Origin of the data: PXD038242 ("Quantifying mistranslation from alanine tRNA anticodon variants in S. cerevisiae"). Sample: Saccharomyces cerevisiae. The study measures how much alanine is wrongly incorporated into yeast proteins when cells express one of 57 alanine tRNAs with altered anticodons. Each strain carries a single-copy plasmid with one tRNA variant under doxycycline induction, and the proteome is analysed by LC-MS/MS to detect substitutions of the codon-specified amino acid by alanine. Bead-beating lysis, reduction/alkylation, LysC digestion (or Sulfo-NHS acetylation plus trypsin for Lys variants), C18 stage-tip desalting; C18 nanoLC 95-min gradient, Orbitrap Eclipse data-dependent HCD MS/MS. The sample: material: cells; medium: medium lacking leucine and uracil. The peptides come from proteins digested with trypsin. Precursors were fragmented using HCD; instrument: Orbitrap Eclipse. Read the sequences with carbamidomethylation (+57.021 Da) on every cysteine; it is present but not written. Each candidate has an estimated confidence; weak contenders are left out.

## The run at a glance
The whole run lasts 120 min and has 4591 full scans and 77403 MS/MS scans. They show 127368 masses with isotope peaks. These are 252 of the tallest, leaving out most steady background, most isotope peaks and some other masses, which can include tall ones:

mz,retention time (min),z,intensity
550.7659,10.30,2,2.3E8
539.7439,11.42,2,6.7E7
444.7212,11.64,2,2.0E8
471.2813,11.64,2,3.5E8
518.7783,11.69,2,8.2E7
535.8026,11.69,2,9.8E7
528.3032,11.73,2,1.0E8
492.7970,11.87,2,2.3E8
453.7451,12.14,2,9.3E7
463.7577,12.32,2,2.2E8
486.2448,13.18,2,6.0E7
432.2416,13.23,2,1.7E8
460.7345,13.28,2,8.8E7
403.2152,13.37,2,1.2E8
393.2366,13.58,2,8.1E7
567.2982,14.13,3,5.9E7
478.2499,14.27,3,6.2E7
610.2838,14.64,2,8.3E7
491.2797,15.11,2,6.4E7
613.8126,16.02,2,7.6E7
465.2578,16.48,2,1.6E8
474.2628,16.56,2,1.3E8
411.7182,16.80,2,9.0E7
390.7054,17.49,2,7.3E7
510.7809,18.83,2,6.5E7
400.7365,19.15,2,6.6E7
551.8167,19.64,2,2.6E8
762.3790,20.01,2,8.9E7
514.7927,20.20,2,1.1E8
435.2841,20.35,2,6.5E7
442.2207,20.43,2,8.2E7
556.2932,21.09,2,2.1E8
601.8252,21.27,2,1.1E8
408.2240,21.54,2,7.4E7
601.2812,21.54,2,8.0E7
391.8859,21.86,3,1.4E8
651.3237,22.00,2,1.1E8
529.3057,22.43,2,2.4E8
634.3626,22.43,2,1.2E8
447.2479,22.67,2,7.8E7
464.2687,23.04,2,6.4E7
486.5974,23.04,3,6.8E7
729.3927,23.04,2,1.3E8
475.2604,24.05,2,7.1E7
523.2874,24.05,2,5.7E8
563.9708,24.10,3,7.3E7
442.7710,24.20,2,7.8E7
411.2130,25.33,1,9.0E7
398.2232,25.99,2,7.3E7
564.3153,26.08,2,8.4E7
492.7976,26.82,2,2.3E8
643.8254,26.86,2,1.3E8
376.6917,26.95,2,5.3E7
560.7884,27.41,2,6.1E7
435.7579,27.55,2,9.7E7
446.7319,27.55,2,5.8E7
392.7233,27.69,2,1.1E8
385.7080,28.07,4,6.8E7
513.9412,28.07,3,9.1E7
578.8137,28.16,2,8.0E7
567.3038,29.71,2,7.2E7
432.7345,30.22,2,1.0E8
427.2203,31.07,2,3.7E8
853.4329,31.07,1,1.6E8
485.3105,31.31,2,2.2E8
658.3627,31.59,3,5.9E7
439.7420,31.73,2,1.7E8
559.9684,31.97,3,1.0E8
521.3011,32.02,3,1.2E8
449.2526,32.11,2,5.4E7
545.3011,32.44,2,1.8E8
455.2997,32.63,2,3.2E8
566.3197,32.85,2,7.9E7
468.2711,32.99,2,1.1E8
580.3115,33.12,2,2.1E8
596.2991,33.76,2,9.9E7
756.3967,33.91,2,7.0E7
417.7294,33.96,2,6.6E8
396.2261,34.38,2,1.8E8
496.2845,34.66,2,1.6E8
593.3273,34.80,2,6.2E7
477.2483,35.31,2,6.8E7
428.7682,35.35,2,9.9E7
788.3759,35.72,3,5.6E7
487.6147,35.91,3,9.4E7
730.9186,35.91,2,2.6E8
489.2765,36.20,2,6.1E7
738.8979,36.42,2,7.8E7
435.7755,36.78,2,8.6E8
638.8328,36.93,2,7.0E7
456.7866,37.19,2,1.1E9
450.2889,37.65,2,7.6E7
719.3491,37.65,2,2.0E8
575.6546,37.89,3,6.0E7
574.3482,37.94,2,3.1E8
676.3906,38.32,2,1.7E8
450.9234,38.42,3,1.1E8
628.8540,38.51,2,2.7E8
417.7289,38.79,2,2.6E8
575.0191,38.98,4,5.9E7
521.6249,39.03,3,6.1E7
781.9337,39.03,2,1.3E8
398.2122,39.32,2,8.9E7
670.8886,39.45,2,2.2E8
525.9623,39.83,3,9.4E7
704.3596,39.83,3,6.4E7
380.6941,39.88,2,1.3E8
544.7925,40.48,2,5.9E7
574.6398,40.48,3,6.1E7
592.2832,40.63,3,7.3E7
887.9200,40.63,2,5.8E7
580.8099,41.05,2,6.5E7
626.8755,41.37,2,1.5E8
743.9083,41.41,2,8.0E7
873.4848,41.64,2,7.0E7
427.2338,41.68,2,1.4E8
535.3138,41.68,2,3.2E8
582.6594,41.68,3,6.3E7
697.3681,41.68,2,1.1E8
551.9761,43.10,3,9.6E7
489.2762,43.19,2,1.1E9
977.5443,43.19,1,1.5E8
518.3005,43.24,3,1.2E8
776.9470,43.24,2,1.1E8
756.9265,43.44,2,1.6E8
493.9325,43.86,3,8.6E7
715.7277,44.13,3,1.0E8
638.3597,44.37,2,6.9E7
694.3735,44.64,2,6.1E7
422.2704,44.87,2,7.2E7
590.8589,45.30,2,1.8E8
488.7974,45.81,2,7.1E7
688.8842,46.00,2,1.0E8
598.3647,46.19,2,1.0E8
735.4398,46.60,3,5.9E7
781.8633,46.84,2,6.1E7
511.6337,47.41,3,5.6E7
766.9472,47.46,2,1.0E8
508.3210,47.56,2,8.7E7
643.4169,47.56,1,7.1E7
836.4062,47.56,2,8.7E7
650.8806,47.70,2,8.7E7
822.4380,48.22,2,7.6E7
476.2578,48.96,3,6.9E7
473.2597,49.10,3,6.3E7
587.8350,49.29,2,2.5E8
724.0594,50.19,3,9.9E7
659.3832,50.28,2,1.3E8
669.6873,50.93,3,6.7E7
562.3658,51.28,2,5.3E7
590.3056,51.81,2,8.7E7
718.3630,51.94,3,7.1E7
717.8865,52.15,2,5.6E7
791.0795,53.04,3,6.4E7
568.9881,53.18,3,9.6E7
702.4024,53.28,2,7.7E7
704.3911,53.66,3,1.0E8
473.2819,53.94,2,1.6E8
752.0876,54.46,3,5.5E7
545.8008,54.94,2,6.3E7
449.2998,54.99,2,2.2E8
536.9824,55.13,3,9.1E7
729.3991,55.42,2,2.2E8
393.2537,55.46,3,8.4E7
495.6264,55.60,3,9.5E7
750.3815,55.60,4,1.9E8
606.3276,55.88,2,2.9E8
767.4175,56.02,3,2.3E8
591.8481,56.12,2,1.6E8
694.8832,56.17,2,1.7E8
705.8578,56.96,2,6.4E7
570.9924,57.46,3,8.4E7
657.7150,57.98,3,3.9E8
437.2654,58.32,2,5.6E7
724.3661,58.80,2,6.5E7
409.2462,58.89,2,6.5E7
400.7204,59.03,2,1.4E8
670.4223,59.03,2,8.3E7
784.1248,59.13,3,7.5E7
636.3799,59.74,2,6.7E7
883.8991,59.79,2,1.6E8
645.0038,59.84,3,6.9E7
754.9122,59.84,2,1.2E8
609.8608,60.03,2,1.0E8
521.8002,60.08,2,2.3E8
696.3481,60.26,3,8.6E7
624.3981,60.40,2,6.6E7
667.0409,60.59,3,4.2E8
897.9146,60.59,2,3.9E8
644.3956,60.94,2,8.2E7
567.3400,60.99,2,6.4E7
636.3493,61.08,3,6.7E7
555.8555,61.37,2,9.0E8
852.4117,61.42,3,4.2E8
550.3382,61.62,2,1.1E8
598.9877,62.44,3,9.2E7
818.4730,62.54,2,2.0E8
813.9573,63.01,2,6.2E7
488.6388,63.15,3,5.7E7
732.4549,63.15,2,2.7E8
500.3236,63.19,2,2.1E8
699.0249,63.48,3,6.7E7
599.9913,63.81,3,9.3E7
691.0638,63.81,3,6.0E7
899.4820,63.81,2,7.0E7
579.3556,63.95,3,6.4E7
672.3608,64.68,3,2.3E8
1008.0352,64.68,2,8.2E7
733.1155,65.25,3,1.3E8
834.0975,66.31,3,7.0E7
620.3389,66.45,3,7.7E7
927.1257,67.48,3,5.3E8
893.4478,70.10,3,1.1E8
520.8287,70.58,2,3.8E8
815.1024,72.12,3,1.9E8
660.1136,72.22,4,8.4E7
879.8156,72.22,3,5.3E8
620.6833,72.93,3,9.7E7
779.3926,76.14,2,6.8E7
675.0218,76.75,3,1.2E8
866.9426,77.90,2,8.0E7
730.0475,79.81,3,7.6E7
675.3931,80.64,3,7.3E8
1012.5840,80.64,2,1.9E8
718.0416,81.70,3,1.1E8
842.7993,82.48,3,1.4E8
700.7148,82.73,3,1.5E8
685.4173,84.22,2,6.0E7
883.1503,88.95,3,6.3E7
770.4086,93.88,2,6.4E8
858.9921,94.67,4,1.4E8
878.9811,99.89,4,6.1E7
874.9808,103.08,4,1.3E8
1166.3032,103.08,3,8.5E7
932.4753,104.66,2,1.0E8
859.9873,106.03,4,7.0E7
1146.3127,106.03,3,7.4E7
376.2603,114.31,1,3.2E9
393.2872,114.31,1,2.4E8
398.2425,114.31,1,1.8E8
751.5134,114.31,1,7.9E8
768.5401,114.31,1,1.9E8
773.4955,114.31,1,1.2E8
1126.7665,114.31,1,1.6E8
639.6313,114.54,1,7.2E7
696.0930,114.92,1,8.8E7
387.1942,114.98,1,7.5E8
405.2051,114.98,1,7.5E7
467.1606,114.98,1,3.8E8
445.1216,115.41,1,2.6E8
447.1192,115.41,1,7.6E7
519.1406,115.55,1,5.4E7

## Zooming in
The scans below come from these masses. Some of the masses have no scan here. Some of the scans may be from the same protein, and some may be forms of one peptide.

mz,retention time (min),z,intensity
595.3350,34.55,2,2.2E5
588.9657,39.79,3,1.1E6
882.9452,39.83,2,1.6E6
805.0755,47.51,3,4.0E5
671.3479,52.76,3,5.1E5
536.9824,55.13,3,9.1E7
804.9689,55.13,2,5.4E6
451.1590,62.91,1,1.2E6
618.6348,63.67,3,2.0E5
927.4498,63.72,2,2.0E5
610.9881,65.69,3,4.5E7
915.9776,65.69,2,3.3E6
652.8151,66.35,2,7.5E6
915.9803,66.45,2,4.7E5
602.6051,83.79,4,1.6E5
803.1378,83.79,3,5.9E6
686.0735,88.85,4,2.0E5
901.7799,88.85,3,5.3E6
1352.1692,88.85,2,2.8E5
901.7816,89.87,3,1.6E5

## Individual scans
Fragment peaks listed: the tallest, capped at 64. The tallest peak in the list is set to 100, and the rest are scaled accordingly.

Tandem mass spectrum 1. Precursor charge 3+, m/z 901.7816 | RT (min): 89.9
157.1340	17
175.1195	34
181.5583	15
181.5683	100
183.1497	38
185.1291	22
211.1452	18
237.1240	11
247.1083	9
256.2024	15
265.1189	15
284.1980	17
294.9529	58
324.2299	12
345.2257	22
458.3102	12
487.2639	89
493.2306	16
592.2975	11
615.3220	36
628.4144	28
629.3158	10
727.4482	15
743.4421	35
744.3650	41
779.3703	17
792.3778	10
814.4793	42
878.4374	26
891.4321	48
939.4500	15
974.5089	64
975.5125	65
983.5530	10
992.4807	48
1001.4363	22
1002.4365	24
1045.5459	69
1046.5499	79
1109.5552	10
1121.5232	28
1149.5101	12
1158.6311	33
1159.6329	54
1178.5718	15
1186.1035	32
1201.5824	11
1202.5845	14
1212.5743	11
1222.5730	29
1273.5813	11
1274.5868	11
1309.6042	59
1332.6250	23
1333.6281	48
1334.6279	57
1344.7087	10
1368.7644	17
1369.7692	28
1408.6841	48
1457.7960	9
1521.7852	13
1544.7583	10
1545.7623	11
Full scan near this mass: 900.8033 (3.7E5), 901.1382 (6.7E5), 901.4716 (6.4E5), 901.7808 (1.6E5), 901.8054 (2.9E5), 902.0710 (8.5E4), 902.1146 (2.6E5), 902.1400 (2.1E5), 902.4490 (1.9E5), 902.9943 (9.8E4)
Top hit: YTLDVEAFK(+42.01)SVVSTETFEQPSQR [secure, 99%]
From: Large ribosomal subunit protein eL27A (RPL27A, P0C2H6) (or a close relative)
Fragment ions:
175.1195 y1
487.2639 y4
615.3220 y5
744.3650 y6
891.4321 y7
992.4807 y8
1121.5232 y9
1222.5730 y10
1309.6042 y11
1408.6841 y12
265.1189 b2
493.2306 b4
592.2975 b5
792.3778 b7
939.4500 b8
1109.5552 b9
247.1083 b2-H2O
1178.5718 b10-H2O
237.1240 a2

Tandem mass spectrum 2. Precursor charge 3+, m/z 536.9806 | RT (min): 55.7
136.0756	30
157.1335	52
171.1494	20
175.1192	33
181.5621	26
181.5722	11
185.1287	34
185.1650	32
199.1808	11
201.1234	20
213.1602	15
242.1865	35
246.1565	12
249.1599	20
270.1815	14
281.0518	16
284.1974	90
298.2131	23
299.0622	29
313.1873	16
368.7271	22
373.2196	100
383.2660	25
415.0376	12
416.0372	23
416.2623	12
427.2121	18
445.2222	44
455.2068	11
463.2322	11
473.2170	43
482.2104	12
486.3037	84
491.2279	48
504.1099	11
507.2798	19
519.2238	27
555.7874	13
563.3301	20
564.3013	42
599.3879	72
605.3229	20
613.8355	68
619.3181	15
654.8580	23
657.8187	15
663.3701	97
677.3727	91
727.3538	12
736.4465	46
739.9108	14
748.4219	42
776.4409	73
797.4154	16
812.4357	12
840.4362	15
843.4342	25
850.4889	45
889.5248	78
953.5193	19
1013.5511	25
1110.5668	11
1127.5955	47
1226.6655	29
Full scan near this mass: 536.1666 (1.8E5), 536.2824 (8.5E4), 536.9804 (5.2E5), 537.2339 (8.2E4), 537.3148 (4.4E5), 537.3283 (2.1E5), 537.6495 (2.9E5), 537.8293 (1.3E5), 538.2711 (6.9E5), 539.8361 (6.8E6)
Top hit: IK(+42.01)VVNYNHLLPTR [secure, 99%]
From: Large ribosomal subunit protein eL27A (RPL27A, P0C2H6) (or a close relative)
Fragment ions:
175.1192 y1
373.2196 y3
486.3037 y4
599.3879 y5
736.4465 y6
368.7271 y6(2+)
850.4889 y7
1013.5511 y8
507.2798 y8(2+)
1127.5955 y9
564.3013 y9(2+)
1226.6655 y10
613.8355 y10(2+)
663.3701 y11(2+)
748.4219 y12(2+)
284.1974 b2
383.2660 b3
1110.5668 y9-NH3
555.7874 y9-NH3(2+)
605.3229 y10-NH3(2+)
654.8580 y11-NH3(2+)
739.9108 y12-NH3(2+)
242.1865 int(K(+42.01)V-CO)
270.1815 int(K(+42.01)V)
313.1873 int(VVN)
491.2279 int(VNYN)
136.0756 imm(Y)

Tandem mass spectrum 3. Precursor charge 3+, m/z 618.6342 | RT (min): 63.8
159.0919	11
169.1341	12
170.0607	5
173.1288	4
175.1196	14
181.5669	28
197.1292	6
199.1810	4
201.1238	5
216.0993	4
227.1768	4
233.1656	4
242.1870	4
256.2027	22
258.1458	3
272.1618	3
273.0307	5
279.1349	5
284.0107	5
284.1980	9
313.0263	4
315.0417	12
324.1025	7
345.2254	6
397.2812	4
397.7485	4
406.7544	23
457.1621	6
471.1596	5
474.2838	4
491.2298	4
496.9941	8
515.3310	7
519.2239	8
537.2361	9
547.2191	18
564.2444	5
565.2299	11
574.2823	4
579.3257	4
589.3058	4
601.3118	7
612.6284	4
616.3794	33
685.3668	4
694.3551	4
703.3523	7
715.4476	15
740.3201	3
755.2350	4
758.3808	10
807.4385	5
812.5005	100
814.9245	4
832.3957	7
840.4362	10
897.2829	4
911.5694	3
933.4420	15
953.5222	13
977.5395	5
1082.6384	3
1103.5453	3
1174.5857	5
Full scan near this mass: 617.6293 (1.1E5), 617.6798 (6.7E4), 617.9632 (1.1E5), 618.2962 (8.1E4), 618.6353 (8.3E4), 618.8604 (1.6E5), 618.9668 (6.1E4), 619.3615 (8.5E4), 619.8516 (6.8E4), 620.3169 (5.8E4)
Top hit: SGIYCVAK(+42.01)TENDWIR [probable, 90%]
From: NADH kinase POS5, mitochondrial (POS5, Q06892)
Fragment ions:
175.1196 y1
474.2838 y3
589.3058 y4
703.3523 y5
832.3957 y6
933.4420 y7
1103.5453 y8
1174.5857 y9
258.1458 b3
612.6284 p-H2O(3+)
159.0919 imm(W)

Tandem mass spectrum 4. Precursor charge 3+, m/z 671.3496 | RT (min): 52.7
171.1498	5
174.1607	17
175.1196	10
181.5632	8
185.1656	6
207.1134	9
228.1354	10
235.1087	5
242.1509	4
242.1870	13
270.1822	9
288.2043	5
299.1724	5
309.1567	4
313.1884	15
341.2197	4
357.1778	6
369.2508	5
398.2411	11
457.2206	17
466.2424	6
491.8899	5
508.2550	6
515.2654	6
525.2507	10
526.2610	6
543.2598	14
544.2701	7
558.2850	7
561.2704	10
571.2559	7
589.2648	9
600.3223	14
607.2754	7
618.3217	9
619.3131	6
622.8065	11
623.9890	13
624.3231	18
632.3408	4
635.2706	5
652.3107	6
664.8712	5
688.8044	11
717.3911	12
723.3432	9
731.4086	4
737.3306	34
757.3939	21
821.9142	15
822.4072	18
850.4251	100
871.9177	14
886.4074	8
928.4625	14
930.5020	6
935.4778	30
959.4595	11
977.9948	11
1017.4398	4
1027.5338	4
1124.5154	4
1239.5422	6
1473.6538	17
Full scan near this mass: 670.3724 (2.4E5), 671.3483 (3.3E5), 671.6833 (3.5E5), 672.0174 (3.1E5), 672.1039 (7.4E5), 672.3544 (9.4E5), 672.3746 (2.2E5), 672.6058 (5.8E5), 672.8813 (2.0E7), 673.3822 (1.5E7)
Top hit: VVIVKPHDEGSK(+42.01)SHPFGH [favoured, 75%]; alternatively none of these [outside chance, 25%]
From: Large ribosomal subunit protein eL27A (RPL27A, P0C2H6) (or a close relative), if the peptide is right
Fragment ions:
457.2206 y4
1124.5154 y10
1239.5422 y11
688.8044 y12(2+)
1473.6538 y13
737.3306 y13(2+)
171.1498 a2

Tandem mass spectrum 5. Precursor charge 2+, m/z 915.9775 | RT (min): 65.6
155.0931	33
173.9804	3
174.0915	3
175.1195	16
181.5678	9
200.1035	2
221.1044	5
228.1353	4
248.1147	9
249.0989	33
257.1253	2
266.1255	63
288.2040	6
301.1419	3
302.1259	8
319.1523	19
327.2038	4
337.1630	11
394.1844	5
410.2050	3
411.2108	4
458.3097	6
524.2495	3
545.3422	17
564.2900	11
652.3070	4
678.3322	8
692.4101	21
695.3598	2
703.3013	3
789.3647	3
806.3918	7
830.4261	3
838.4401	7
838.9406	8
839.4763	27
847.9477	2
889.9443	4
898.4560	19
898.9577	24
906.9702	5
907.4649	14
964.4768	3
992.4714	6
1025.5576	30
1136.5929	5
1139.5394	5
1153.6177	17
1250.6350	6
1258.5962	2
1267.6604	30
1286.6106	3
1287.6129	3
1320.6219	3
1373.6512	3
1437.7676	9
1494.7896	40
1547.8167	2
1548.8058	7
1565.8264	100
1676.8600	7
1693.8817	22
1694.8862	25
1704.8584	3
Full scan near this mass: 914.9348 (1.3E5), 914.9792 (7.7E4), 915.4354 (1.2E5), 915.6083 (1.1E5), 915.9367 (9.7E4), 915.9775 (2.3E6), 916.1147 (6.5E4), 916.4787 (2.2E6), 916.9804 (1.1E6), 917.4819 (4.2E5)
Top hit: HQAGK(+42.01)NQWFFSK(+42.01)LR [probable, 90%]
From: Large ribosomal subunit protein eL27A (RPL27A, P0C2H6) (or a close relative)
Fragment ions:
175.1195 y1
288.2040 y2
458.3097 y3
545.3422 y4
692.4101 y5
839.4763 y6
1025.5576 y7
1153.6177 y8
1267.6604 y9
1437.7676 y10
1494.7896 y11
1565.8264 y12
1693.8817 y13
266.1255 b2
337.1630 b3
394.1844 b4
564.2900 b5
678.3322 b6
806.3918 b7
992.4714 b8
1139.5394 b9
1286.6106 b10
1373.6512 b11
1136.5929 y8-NH3
1250.6350 y9-NH3
1547.8167 y12-H2O
1548.8058 y12-NH3
1676.8600 y13-NH3
838.4401 y13-H2O(2+)
838.9406 y13-NH3(2+)
248.1147 b2-H2O
249.0989 b2-NH3
319.1523 b3-H2O
789.3647 b7-NH3
964.4768 a8
906.9702 p-H2O(2+)
907.4649 p-NH3(2+)
200.1035 int(QA)
228.1353 int(GK(+42.01))
257.1253 int(QAG)
1287.6129 b10 iso1
1694.8862 y13 iso1

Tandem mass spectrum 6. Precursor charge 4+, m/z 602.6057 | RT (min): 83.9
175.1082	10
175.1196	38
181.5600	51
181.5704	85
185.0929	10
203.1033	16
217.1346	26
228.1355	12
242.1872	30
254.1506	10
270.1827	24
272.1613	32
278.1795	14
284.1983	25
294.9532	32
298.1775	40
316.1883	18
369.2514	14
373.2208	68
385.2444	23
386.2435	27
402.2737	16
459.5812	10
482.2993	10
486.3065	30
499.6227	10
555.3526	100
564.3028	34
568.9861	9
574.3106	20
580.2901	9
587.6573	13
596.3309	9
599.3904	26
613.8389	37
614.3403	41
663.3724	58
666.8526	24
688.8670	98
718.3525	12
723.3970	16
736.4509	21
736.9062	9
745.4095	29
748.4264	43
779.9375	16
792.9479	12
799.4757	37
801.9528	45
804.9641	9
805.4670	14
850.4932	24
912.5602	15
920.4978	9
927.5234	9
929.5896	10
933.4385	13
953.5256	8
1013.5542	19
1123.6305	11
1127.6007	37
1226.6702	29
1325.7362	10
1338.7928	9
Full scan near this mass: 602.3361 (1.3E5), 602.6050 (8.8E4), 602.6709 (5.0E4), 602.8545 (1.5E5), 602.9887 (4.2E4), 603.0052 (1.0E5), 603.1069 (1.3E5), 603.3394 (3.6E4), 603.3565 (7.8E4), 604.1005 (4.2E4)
Compared with scan 2, the neutral mass is about 798.47 Da heavier. Shared peaks include scan 2's y7, y8, y9, y9(2+), y10, y10(2+), y11(2+) and y12(2+).
Top hit: TK(+42.01)IK(+42.01)PFIK(+42.01)VVNYNHLLPTR [favoured, 75%]; alternatively none of these [outside chance, 25%]
From: Large ribosomal subunit protein eL27A (RPL27A, P0C2H6) (or a close relative), if the peptide is right
Fragment ions:
175.1196 y1
373.2208 y3
486.3065 y4
599.3904 y5
736.4509 y6
850.4932 y7
1013.5542 y8
1127.6007 y9
564.3028 y9(2+)
1226.6702 y10
613.8389 y10(2+)
1325.7362 y11
663.3724 y11(2+)
748.4264 y12(2+)
804.9641 y13(2+)
272.1613 b2
385.2444 b3
555.3526 b4
278.1795 b4(2+)
799.4757 b6
912.5602 b7
254.1506 b2-H2O
242.1872 int(K(+42.01)V-CO)
270.1827 int(K(+42.01)V)
284.1983 int(K(+42.01)I)
369.2514 int(K(+42.01)VV)
614.3403 y10(2+) iso1
805.4670 y13(2+) iso1

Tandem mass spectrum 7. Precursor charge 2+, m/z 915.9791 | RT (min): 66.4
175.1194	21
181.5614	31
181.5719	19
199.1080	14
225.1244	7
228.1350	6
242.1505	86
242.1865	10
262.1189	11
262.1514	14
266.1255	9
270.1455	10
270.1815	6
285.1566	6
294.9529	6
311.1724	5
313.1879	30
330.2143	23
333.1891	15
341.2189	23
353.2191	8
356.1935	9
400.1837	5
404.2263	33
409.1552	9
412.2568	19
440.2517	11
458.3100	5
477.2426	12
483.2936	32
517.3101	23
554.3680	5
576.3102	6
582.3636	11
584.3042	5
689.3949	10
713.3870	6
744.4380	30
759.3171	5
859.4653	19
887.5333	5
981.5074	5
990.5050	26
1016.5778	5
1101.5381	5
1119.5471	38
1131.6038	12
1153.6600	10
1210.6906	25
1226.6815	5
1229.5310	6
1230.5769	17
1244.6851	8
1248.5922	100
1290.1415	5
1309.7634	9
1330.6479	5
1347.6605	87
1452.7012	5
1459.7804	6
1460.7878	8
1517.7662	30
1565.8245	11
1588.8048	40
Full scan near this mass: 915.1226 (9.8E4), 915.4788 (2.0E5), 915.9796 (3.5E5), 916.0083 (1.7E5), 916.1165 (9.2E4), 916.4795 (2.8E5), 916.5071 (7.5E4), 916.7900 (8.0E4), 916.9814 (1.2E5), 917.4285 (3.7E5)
Top hit: unassigned

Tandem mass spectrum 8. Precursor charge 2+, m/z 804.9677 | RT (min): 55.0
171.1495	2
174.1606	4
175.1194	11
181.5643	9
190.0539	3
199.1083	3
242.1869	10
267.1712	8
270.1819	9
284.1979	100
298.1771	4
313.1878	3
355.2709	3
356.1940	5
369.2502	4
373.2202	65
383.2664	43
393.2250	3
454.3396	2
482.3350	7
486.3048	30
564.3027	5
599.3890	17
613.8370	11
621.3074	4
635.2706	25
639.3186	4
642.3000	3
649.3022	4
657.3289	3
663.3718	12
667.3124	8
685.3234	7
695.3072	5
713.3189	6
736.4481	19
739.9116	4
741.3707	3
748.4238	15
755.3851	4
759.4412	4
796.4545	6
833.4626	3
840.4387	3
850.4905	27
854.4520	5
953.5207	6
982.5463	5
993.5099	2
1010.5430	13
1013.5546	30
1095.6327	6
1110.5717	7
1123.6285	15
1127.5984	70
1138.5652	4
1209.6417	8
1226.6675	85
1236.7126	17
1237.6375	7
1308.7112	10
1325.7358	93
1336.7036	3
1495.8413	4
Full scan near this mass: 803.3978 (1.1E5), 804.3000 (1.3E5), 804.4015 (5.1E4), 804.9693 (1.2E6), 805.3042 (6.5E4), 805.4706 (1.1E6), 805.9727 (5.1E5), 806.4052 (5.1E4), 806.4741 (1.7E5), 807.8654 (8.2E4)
The same neutral mass as scan 2, in a different charge state. Recurring here: that scan's y7, y8, y9, y9(2+), y10, y10(2+), y11(2+) and y12(2+).
Top hit: IK(+42.01)VVNYNHLLPTR [secure, 99%]
From: Large ribosomal subunit protein eL27A (RPL27A, P0C2H6) (or a close relative)
Fragment ions:
175.1194 y1
373.2202 y3
486.3048 y4
599.3890 y5
736.4481 y6
850.4905 y7
1013.5546 y8
1127.5984 y9
564.3027 y9(2+)
1226.6675 y10
613.8370 y10(2+)
1325.7358 y11
663.3718 y11(2+)
1495.8413 y12
748.4238 y12(2+)
284.1979 b2
383.2664 b3
482.3350 b4
759.4412 b6
1010.5430 b8
1123.6285 b9
1236.7126 b10
356.1940 y3-NH3
833.4626 y7-NH3
1110.5717 y9-NH3
1209.6417 y10-NH3
1308.7112 y11-NH3
739.9116 y12-NH3(2+)
267.1712 b2-NH3
993.5099 b8-NH3
355.2709 a3
454.3396 a4
982.5463 a8
1095.6327 a9
796.4545 p-NH3(2+)
199.1083 int(PT)
242.1869 int(K(+42.01)V-CO)
270.1819 int(K(+42.01)V)
313.1878 int(VVN)
369.2502 int(K(+42.01)VV)

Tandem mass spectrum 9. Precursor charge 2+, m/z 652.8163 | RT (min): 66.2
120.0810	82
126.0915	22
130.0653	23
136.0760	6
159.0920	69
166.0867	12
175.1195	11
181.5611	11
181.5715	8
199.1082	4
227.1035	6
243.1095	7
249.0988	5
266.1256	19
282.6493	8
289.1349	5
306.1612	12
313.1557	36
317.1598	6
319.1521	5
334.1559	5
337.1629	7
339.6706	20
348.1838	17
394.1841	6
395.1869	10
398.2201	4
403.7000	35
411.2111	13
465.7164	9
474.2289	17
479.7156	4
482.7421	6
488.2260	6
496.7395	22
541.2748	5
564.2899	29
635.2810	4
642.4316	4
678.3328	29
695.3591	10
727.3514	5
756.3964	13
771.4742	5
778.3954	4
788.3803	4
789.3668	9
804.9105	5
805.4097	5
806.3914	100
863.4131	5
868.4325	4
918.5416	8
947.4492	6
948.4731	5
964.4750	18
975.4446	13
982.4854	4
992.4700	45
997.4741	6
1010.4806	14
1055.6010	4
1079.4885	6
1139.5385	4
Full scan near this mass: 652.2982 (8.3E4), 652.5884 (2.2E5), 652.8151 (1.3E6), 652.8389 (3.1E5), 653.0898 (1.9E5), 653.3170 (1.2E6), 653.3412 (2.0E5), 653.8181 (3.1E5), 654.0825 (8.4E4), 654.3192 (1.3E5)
Compared with scan 5, the neutral mass is about 526.32 Da lighter. Shared peaks include scan 5's b2, b3, b4, b5, b6, b7, b8 and b9. Shifted by that mass: that scan's y5 to 166.0867 (y1 here), y6 to 313.1557 (y2 here).
Top hit: HQAGK(+42.01)NQWFF [secure, 99%]
From: Large ribosomal subunit protein eL27A (RPL27A, P0C2H6) (or a close relative)
Fragment ions:
166.0867 y1
313.1557 y2
266.1256 b2
337.1629 b3
394.1841 b4
564.2899 b5
282.6493 b5(2+)
678.3328 b6
339.6706 b6(2+)
806.3914 b7
403.7000 b7(2+)
992.4700 b8
496.7395 b8(2+)
1139.5385 b9
249.0988 b2-NH3
319.1521 b3-H2O
788.3803 b7-H2O
789.3668 b7-NH3
395.1869 b7-NH3(2+)
975.4446 b8-NH3
488.2260 b8-NH3(2+)
778.3954 a7
964.4750 a8
243.1095 int(NQ)
306.1612 int(WF-CO)
334.1559 int(WF)
120.0810 imm(F)
126.0915 imm(K(ac)-NH3)
159.0920 imm(W)

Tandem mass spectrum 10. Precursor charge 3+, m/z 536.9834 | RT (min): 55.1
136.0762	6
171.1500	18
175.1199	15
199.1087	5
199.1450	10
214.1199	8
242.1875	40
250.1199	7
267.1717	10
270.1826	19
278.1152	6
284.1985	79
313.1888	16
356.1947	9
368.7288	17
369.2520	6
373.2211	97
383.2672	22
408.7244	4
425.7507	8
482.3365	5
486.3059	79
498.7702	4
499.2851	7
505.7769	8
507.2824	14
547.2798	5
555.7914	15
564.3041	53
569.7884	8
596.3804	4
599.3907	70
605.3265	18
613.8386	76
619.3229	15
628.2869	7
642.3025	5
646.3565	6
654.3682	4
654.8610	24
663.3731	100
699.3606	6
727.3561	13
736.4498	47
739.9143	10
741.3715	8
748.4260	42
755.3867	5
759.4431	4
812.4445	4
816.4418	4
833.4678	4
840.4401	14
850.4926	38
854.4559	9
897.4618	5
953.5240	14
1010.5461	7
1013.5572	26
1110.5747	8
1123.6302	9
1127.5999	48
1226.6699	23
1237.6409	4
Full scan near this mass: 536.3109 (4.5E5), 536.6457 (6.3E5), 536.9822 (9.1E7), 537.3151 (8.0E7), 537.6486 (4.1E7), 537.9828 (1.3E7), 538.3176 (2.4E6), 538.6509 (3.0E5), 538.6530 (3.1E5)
Same neutral mass as scan 8, in a different charge state and at about the same time. The peaks in common include scan 8's y7, y8, y9, y9(2+), y10, y10(2+), y11(2+) and y12(2+).
Top hit: IK(+42.01)VVNYNHLLPTR [secure, 99%]
From: Large ribosomal subunit protein eL27A (RPL27A, P0C2H6) (or a close relative)
Fragment ions:
175.1199 y1
373.2211 y3
486.3059 y4
599.3907 y5
736.4498 y6
368.7288 y6(2+)
850.4926 y7
425.7507 y7(2+)
1013.5572 y8
507.2824 y8(2+)
1127.5999 y9
564.3041 y9(2+)
1226.6699 y10
613.8386 y10(2+)
663.3731 y11(2+)
748.4260 y12(2+)
499.2851 y12(3+)
284.1985 b2
383.2672 b3
482.3365 b4
596.3804 b5
759.4431 b6
1010.5461 b8
505.7769 b8(2+)
1123.6302 b9
356.1947 y3-NH3
833.4678 y7-NH3
498.7702 y8-NH3(2+)
1110.5747 y9-NH3
555.7914 y9-NH3(2+)
605.3265 y10-NH3(2+)
654.3682 y11-H2O(2+)
654.8610 y11-NH3(2+)
739.9143 y12-NH3(2+)
267.1717 b2-NH3
171.1500 int(VV-CO)
199.1087 int(PT)
199.1450 int(VV)
214.1199 int(VN)
242.1875 int(K(+42.01)V-CO)
250.1199 int(NY-CO)
270.1826 int(K(+42.01)V)
278.1152 int(NY)
313.1888 int(VVN)
369.2520 int(K(+42.01)VV)
136.0762 imm(Y)

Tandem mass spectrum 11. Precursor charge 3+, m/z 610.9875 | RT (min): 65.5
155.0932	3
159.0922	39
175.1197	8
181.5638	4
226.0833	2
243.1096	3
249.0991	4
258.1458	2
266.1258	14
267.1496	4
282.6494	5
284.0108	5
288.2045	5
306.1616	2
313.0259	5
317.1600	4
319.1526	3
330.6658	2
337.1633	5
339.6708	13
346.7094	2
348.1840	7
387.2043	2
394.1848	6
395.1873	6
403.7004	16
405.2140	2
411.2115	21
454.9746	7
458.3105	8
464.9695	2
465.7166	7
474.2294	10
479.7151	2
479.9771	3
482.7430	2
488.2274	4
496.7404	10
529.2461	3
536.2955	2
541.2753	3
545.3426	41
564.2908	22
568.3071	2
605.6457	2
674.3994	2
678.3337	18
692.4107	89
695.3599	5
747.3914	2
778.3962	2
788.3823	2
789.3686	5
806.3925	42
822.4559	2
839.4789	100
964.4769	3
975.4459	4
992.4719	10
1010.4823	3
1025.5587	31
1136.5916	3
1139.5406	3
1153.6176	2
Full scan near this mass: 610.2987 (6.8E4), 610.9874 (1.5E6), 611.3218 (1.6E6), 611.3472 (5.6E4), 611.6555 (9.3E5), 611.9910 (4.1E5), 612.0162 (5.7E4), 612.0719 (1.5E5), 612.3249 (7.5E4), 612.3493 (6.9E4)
The same neutral mass as scan 5, at another charge and at about the same time. The peaks in common include that scan's y1, y2, y3, y4, y5, y6, y7 and y8.
Top hit: HQAGK(+42.01)NQWFFSK(+42.01)LR [probable, 90%]
From: Large ribosomal subunit protein eL27A (RPL27A, P0C2H6) (or a close relative)
Fragment ions:
175.1197 y1
288.2045 y2
458.3105 y3
545.3426 y4
692.4107 y5
346.7094 y5(2+)
839.4789 y6
1025.5587 y7
1153.6176 y8
266.1258 b2
337.1633 b3
394.1848 b4
564.2908 b5
282.6494 b5(2+)
678.3337 b6
339.6708 b6(2+)
806.3925 b7
403.7004 b7(2+)
992.4719 b8
496.7404 b8(2+)
1139.5406 b9
674.3994 y5-H2O
822.4559 y6-NH3
1136.5916 y8-NH3
568.3071 y8-H2O(2+)
249.0991 b2-NH3
319.1526 b3-H2O
330.6658 b6-H2O(2+)
788.3823 b7-H2O
789.3686 b7-NH3
395.1873 b7-NH3(2+)
975.4459 b8-NH3
488.2274 b8-NH3(2+)
536.2955 a5
778.3962 a7
964.4769 a8
243.1096 int(NQ)
258.1458 int(SK(+42.01))
387.2043 int(FSK(+42.01)-H2O)
405.2140 int(FSK(+42.01))
159.0922 imm(W)

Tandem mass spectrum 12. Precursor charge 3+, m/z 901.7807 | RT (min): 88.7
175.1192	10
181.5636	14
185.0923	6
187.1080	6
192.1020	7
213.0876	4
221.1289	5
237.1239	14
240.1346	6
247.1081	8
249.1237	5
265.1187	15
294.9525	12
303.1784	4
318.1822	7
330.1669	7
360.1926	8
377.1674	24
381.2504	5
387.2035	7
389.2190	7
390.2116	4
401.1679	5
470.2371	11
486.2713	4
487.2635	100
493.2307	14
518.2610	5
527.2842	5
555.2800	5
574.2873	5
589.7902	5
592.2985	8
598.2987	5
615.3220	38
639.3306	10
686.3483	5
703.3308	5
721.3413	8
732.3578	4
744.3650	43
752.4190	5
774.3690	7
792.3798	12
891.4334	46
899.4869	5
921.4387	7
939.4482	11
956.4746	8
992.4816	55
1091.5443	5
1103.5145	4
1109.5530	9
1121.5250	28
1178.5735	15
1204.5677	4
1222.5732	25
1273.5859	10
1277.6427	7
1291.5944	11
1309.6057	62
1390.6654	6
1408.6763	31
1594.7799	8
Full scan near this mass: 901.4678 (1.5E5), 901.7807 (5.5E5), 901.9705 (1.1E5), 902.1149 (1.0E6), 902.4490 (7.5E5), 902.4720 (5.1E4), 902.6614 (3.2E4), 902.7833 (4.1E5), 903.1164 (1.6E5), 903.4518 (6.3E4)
Same precursor as scan 1. The peaks in common include scan 1's y5, y6, y7, y8, y9, y10, y11 and y12.
Top hit: YTLDVEAFK(+42.01)SVVSTETFEQPSQR [secure, 99%]
From: Large ribosomal subunit protein eL27A (RPL27A, P0C2H6) (or a close relative)
Fragment ions:
175.1192 y1
303.1784 y2
390.2116 y3
487.2635 y4
615.3220 y5
744.3650 y6
891.4334 y7
992.4816 y8
1121.5250 y9
1222.5732 y10
1309.6057 y11
1408.6763 y12
1594.7799 y14
956.4746 y16(2+)
265.1187 b2
493.2307 b4
592.2985 b5
721.3413 b6
792.3798 b7
939.4482 b8
1109.5530 b9
555.2800 b9(2+)
470.2371 y4-NH3
598.2987 y5-NH3
1103.5145 y9-H2O
1204.5677 y10-H2O
1291.5944 y11-H2O
1390.6654 y12-H2O
247.1081 b2-H2O
360.1926 b3-H2O
574.2873 b5-H2O
703.3308 b6-H2O
774.3690 b7-H2O
921.4387 b8-H2O
1091.5443 b9-H2O
1178.5735 b10-H2O
589.7902 b10-H2O(2+)
1277.6427 b11-H2O
639.3306 b11-H2O(2+)
237.1239 a2
185.0923 int(PS)
187.1080 int(SV)
221.1289 int(TF-CO)
249.1237 int(TF)
318.1822 int(FK(+42.01))
330.1669 int(TLD)
389.2190 int(AFK(+42.01))
518.2610 int(EAFK(+42.01))

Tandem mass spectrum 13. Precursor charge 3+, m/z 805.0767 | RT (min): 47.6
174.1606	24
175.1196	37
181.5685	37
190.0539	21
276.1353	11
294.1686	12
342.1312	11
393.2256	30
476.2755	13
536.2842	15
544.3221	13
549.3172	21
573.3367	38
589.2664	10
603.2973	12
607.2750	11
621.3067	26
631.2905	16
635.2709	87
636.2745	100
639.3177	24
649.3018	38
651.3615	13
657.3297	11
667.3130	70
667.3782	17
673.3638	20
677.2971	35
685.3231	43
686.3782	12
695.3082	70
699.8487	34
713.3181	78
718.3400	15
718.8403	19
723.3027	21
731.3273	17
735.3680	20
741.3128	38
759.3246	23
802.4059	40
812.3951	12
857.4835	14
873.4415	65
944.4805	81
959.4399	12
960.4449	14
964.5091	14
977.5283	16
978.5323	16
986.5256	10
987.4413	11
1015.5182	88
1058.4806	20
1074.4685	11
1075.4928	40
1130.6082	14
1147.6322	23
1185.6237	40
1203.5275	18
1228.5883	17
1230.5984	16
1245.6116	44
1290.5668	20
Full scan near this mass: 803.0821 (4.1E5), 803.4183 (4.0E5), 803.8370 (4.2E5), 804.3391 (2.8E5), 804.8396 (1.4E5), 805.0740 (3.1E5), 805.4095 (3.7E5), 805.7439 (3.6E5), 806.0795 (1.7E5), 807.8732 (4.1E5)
Top hit: unidentified

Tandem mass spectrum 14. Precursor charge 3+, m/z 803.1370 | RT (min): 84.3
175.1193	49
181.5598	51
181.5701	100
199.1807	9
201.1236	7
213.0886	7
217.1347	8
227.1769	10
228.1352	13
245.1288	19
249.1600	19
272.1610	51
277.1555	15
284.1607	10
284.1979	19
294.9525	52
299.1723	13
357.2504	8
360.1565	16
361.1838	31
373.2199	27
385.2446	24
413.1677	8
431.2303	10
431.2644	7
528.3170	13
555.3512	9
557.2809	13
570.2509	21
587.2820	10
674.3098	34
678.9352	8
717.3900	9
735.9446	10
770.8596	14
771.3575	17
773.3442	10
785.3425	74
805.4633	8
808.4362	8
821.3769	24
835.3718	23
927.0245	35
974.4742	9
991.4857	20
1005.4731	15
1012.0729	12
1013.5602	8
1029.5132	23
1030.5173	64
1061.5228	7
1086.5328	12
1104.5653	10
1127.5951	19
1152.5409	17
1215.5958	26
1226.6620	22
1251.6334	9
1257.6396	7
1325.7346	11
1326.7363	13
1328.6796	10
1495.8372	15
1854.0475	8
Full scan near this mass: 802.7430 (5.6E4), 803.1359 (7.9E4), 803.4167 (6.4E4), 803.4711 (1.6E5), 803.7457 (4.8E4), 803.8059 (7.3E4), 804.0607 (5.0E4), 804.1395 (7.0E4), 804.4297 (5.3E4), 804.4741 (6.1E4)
Compared with scan 10, the neutral mass is about 798.46 Da heavier. Recurring here: scan 10's y1, y3, y8, y9 and y10.
Top hit: TK(+42.01)IK(+42.01)PFIK(+42.01)VVNYNHLLPTR [probable, 90%]
From: Large ribosomal subunit protein eL27A (RPL27A, P0C2H6) (or a close relative)
Fragment ions:
175.1193 y1
373.2199 y3
1013.5602 y8
1127.5951 y9
1226.6620 y10
1325.7346 y11
1495.8372 y12
927.0245 y15(2+)
1012.0729 y16(2+)
272.1610 b2
385.2446 b3
555.3512 b4
357.2504 a3
431.2644 int(FIK(+42.01))
528.3170 int(IK(+42.01)PF)
1326.7363 y11 iso1

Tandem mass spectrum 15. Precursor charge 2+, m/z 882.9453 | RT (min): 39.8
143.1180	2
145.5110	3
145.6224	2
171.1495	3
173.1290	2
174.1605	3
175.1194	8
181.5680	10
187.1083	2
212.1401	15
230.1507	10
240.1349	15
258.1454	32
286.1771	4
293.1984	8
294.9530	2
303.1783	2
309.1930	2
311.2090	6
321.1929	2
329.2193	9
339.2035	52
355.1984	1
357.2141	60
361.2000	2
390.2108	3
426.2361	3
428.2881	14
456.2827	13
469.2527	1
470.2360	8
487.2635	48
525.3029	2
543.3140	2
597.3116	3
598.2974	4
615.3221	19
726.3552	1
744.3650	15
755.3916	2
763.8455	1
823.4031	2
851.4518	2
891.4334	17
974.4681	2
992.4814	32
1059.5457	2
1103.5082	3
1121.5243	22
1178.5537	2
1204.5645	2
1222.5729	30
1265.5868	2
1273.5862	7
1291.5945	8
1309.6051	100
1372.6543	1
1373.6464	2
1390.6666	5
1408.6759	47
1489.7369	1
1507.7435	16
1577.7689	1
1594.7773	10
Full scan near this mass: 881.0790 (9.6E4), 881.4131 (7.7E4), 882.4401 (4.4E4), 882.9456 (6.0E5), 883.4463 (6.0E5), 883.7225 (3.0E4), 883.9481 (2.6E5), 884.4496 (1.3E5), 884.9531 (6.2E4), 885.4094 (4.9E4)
Relative to scan 12, the neutral mass is about 938.44 Da lighter. Recurring here: scan 12's y6, y7, y8, y9, y10, y11, y12 and y14.
Top hit: K(+42.01)SVVSTETFEQPSQR [secure, 99%]
From: Large ribosomal subunit protein eL27A (RPL27A, P0C2H6) (or a close relative)
Fragment ions:
175.1194 y1
303.1783 y2
390.2108 y3
487.2635 y4
615.3221 y5
744.3650 y6
891.4334 y7
992.4814 y8
1121.5243 y9
1222.5729 y10
1309.6051 y11
1408.6759 y12
1507.7435 y13
1594.7773 y14
258.1454 b2
357.2141 b3
456.2827 b4
543.3140 b5
469.2527 y4-H2O
470.2360 y4-NH3
597.3116 y5-H2O
598.2974 y5-NH3
726.3552 y6-H2O
974.4681 y8-H2O
1103.5082 y9-H2O
1204.5645 y10-H2O
1291.5945 y11-H2O
1390.6666 y12-H2O
1489.7369 y13-H2O
240.1349 b2-H2O
339.2035 b3-H2O
525.3029 b5-H2O
755.3916 b7-H2O
143.1180 a1
230.1507 a2
329.2193 a3
428.2881 a4
187.1083 int(SV)
286.1771 int(SVV)

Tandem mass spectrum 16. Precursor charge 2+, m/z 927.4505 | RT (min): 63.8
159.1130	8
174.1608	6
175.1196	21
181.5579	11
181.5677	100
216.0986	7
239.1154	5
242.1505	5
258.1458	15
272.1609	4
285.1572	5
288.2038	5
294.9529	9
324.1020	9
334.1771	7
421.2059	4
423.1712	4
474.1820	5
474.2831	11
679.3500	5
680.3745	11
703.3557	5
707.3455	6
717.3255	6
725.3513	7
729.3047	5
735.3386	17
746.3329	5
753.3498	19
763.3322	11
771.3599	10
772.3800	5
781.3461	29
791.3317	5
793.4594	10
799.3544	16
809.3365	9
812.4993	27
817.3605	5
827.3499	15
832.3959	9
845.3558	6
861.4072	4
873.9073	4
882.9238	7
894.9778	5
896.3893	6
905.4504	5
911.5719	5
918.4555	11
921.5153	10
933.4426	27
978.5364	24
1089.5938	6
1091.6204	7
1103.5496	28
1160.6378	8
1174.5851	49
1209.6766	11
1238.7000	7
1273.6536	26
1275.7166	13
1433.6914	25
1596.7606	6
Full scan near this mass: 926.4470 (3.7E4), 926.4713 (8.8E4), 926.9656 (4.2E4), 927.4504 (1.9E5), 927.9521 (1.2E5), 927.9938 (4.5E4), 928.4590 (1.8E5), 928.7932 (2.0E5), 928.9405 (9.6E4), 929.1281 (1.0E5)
The same neutral mass as scan 3, at another charge and at about the same time. Shared peaks include that scan's b3, y1, y3, y5, y6, y7, y8 and y9.
Top hit: SGIYCVAK(+42.01)TENDWIR [secure, 99%]
From: NADH kinase POS5, mitochondrial (POS5, Q06892)
Fragment ions:
175.1196 y1
288.2038 y2
474.2831 y3
703.3557 y5
832.3959 y6
933.4426 y7
1103.5496 y8
1174.5851 y9
1273.6536 y10
1433.6914 y11
1596.7606 y12
258.1458 b3
421.2059 b4
334.1771 int(GIY)
423.1712 int(YCV)

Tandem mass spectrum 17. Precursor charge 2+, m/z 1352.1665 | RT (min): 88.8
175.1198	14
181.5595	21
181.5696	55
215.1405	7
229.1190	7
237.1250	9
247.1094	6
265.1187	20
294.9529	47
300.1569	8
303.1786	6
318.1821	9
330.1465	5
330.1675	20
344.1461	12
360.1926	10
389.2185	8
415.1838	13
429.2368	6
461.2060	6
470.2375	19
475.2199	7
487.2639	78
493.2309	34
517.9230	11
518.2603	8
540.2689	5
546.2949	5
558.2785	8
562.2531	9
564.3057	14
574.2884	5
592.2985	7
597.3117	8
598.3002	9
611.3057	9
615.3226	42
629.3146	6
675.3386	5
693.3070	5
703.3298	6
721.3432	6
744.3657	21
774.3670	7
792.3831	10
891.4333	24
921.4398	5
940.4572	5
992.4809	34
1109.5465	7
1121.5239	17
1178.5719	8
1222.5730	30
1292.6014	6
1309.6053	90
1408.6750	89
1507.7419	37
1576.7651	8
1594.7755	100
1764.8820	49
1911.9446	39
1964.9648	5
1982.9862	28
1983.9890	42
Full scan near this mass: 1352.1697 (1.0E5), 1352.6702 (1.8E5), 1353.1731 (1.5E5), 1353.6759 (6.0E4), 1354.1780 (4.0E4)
The same neutral mass as scan 12, at another charge and at about the same time. Shared peaks include scan 12's y6, y7, y8, y9, y10, y11, y12 and y14.
Top hit: YTLDVEAFK(+42.01)SVVSTETFEQPSQR [secure, 99%]
From: Large ribosomal subunit protein eL27A (RPL27A, P0C2H6) (or a close relative)
Fragment ions:
175.1198 y1
303.1786 y2
487.2639 y4
615.3226 y5
744.3657 y6
891.4333 y7
992.4809 y8
1121.5239 y9
1222.5730 y10
1309.6053 y11
1408.6750 y12
1507.7419 y13
1594.7755 y14
1764.8820 y15
1911.9446 y16
1982.9862 y17
265.1187 b2
493.2309 b4
592.2985 b5
721.3432 b6
792.3831 b7
1109.5465 b9
470.2375 y4-NH3
597.3117 y5-H2O
598.3002 y5-NH3
1576.7651 y14-H2O
1964.9648 y17-H2O
247.1094 b2-H2O
360.1926 b3-H2O
475.2199 b4-H2O
574.2884 b5-H2O
703.3298 b6-H2O
774.3670 b7-H2O
921.4398 b8-H2O
1178.5719 b10-H2O
237.1250 a2
564.3057 a5
215.1405 int(TL)
229.1190 int(LD)
300.1569 int(VEA)
318.1821 int(FK(+42.01))
330.1675 int(TLD)
344.1461 int(DVE)
389.2185 int(AFK(+42.01))
415.1838 int(DVEA)
429.2368 int(TLDV)
518.2603 int(EAFK(+42.01))
1983.9890 y17 iso1

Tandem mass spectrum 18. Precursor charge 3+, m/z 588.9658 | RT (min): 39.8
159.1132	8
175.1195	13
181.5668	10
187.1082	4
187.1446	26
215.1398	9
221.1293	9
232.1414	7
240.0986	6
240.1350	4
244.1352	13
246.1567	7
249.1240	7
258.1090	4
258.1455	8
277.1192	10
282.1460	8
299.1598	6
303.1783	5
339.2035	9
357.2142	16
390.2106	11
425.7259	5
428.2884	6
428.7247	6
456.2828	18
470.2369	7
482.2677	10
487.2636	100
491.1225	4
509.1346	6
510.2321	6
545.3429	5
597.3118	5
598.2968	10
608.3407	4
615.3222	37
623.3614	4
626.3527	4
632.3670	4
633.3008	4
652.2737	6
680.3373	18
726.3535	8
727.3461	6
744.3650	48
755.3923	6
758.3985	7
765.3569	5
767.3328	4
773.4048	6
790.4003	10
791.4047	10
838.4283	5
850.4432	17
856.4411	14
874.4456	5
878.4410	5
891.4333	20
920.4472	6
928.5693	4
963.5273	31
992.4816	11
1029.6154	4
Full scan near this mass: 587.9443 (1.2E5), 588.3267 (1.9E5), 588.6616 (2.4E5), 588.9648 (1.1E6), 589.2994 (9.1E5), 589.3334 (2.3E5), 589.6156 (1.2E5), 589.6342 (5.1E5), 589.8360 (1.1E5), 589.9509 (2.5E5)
Same neutral mass as scan 15, in a different charge state and at about the same time. Recurring here: scan 15's y1, y2, y3, y4, y5, y6, y7 and y8.
Top hit: K(+42.01)SVVSTETFEQPSQR [probable, 95%]
From: Large ribosomal subunit protein eL27A (RPL27A, P0C2H6) (or a close relative)
Fragment ions:
175.1195 y1
303.1783 y2
390.2106 y3
487.2636 y4
244.1352 y4(2+)
615.3222 y5
744.3650 y6
891.4333 y7
992.4816 y8
258.1455 b2
357.2142 b3
456.2828 b4
773.4048 b7
874.4456 b8
470.2369 y4-NH3
597.3118 y5-H2O
598.2968 y5-NH3
299.1598 y5-H2O(2+)
726.3535 y6-H2O
240.1350 b2-H2O
339.2035 b3-H2O
626.3527 b6-H2O
755.3923 b7-H2O
856.4411 b8-H2O
428.7247 b8-H2O(2+)
428.2884 a4
159.1132 int(SV-CO)
187.1082 int(SV)
221.1293 int(TF-CO)
240.0986 int(EQ-H2O)
249.1240 int(TF)
258.1090 int(EQ)
277.1192 int(FE)

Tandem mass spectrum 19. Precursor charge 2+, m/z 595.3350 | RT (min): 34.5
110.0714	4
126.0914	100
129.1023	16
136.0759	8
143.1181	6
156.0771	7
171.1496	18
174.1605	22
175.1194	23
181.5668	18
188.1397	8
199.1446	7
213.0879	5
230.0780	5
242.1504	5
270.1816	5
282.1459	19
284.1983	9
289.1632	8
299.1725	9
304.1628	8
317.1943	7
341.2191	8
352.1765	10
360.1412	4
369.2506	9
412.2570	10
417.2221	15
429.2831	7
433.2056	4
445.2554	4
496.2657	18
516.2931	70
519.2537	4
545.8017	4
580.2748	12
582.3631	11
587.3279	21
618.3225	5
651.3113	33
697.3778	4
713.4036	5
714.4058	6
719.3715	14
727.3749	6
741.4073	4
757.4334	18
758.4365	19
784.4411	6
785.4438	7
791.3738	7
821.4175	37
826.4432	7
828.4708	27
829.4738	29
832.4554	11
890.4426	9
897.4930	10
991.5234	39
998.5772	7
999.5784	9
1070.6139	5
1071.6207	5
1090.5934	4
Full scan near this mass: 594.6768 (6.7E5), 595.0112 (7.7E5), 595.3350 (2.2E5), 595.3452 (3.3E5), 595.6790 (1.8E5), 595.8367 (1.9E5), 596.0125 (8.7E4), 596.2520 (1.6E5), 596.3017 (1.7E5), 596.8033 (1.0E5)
Top hit: VVK(+42.01)K(+42.01)AFEER [probable, 90%]
From: Large ribosomal subunit protein eL27A (RPL27A, P0C2H6) (or a close relative)
Fragment ions:
175.1194 y1
304.1628 y2
433.2056 y3
580.2748 y4
651.3113 y5
821.4175 y6
991.5234 y7
496.2657 y7(2+)
1090.5934 y8
545.8017 y8(2+)
199.1446 b2
369.2506 b3
270.1816 b4(2+)
171.1496 a2
412.2570 int(K(+42.01)K(+42.01)A)
126.0914 imm(K(ac)-NH3)
143.1181 imm(K(ac))

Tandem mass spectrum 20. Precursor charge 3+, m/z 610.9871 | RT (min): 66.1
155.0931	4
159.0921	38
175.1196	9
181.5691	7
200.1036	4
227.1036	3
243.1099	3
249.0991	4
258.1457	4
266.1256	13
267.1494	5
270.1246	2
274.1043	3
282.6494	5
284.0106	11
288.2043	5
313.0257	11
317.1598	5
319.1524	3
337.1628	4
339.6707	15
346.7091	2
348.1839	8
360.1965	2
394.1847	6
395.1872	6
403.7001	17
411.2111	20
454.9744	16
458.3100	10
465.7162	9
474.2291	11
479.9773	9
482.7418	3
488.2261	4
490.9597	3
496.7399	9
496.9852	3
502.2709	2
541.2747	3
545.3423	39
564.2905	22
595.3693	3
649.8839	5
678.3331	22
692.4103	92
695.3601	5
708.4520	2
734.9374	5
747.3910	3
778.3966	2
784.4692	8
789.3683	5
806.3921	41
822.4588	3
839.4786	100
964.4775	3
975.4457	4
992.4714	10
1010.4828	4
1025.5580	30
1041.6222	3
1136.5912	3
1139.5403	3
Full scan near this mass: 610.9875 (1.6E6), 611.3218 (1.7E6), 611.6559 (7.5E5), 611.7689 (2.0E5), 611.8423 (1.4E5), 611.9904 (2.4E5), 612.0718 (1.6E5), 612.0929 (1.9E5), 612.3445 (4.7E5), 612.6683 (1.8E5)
Same neutral mass as scan 5, in a different charge state and at about the same time. Shared peaks include that scan's b9, y1, y2, y3, y4, y5, y6 and y7.
Top hit: HQAGK(+42.01)NQWFFSK(+42.01)LR [probable, 90%]
From: Large ribosomal subunit protein eL27A (RPL27A, P0C2H6) (or a close relative)
Fragment ions:
175.1196 y1
288.2043 y2
458.3100 y3
545.3423 y4
692.4103 y5
346.7091 y5(2+)
839.4786 y6
1025.5580 y7
266.1256 b2
337.1628 b3
394.1847 b4
564.2905 b5
282.6494 b5(2+)
678.3331 b6
339.6707 b6(2+)
806.3921 b7
403.7001 b7(2+)
992.4714 b8
496.7399 b8(2+)
1139.5403 b9
822.4588 y6-NH3
1136.5912 y8-NH3
249.0991 b2-NH3
319.1524 b3-H2O
789.3683 b7-NH3
395.1872 b7-NH3(2+)
975.4457 b8-NH3
488.2261 b8-NH3(2+)
778.3966 a7
964.4775 a8
200.1036 int(QA)
243.1099 int(NQ)
258.1457 int(SK(+42.01))
159.0921 imm(W)

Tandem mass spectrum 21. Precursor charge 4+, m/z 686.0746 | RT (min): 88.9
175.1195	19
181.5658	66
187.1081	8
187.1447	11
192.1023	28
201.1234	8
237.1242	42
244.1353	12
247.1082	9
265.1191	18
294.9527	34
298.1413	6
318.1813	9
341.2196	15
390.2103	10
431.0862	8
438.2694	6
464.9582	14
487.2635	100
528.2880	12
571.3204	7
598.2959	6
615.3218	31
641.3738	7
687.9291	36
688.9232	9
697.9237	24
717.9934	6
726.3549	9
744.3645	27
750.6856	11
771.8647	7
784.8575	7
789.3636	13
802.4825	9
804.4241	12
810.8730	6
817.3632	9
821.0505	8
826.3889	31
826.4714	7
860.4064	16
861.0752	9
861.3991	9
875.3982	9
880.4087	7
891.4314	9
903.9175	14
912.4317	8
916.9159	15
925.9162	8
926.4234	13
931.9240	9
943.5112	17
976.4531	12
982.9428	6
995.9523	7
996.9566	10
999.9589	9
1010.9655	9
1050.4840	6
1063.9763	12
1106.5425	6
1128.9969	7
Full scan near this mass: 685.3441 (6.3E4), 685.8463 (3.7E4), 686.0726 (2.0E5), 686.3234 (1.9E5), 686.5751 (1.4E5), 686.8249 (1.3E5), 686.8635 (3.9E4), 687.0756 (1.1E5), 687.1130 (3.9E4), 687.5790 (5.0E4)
Top hit: YTLDVEAFKSVVS(+79.97)TETFEQPSQR [outside chance, 30%]; alternatively YTLDVEAFKS(+79.97)VVSTETFEQPSQR [outside chance, 30%]; alternatively YTLDVEAFKSVVST(+79.97)ETFEQPSQR [outside chance, 15%]; alternatively YTLDVEAFKSVVSTET(+79.97)FEQPSQR [outside chance, 5%]; alternatively none of these [outside chance, 20%]
The peaks do not settle the modification site.
From: Large ribosomal subunit protein eL27A (RPL27A, P0C2H6) (or a close relative)
Fragment ions, assuming the first:
175.1195 y1
390.2103 y3
487.2635 y4
244.1353 y4(2+)
615.3218 y5
744.3645 y6
891.4314 y7
1010.9655 y17(2+)
826.3889 y21(3+)
265.1191 b2
810.8730 b14(2+)
875.3982 b15(2+)
925.9162 b16(2+)
1063.9763 b18(2+)
598.2959 y5-NH3
726.3549 y6-H2O
247.1082 b2-H2O
916.9159 b16-H2O(2+)
237.1242 a2
187.1081 int(SV)
926.4234 b16(2+) iso1

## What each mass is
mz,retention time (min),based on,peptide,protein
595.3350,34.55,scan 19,VVK(+42.01)K(+42.01)AFEER,RPL27A (or a close relative)
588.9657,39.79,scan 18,K(+42.01)SVVSTETFEQPSQR,RPL27A (or a close relative)
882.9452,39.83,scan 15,K(+42.01)SVVSTETFEQPSQR,RPL27A (or a close relative)
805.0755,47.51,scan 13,unlabelled,-
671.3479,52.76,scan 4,VVIVKPHDEGSK(+42.01)SHPFGH (uncertain),"RPL27A (or a close relative), if the peptide is right"
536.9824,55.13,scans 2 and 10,IK(+42.01)VVNYNHLLPTR,RPL27A (or a close relative)
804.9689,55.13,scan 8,IK(+42.01)VVNYNHLLPTR,RPL27A (or a close relative)
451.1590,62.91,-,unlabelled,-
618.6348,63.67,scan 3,SGIYCVAK(+42.01)TENDWIR,POS5
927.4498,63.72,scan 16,SGIYCVAK(+42.01)TENDWIR,POS5
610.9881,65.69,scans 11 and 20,HQAGK(+42.01)NQWFFSK(+42.01)LR,RPL27A (or a close relative)
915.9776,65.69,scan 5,HQAGK(+42.01)NQWFFSK(+42.01)LR,RPL27A (or a close relative)
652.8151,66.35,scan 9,HQAGK(+42.01)NQWFF,RPL27A (or a close relative)
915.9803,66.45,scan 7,unlabelled,-
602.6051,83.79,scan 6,TK(+42.01)IK(+42.01)PFIK(+42.01)VVNYNHLLPTR (uncertain),"RPL27A (or a close relative), if the peptide is right"
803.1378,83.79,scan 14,TK(+42.01)IK(+42.01)PFIK(+42.01)VVNYNHLLPTR,RPL27A (or a close relative)
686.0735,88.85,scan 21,YTLDVEAFKSVVS(+79.97)TETFEQPSQR (site uncertain),RPL27A (or a close relative)
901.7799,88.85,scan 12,YTLDVEAFK(+42.01)SVVSTETFEQPSQR,RPL27A (or a close relative)
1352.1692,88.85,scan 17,YTLDVEAFK(+42.01)SVVSTETFEQPSQR,RPL27A (or a close relative)
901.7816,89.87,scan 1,YTLDVEAFK(+42.01)SVVSTETFEQPSQR,RPL27A (or a close relative)

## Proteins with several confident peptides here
- Scans 1, 2, 5, 8, 9, 10, 11, 12, 14, 15, 17, 18, 19, 20 and 21: 7 peptides of Large ribosomal subunit protein eL27A (RPL27A, P0C2H6). These scans cover residues 66-107 and 113-135 of its 136 residues. Each could also come from a close relative. Scans 4 and 6 may belong here too.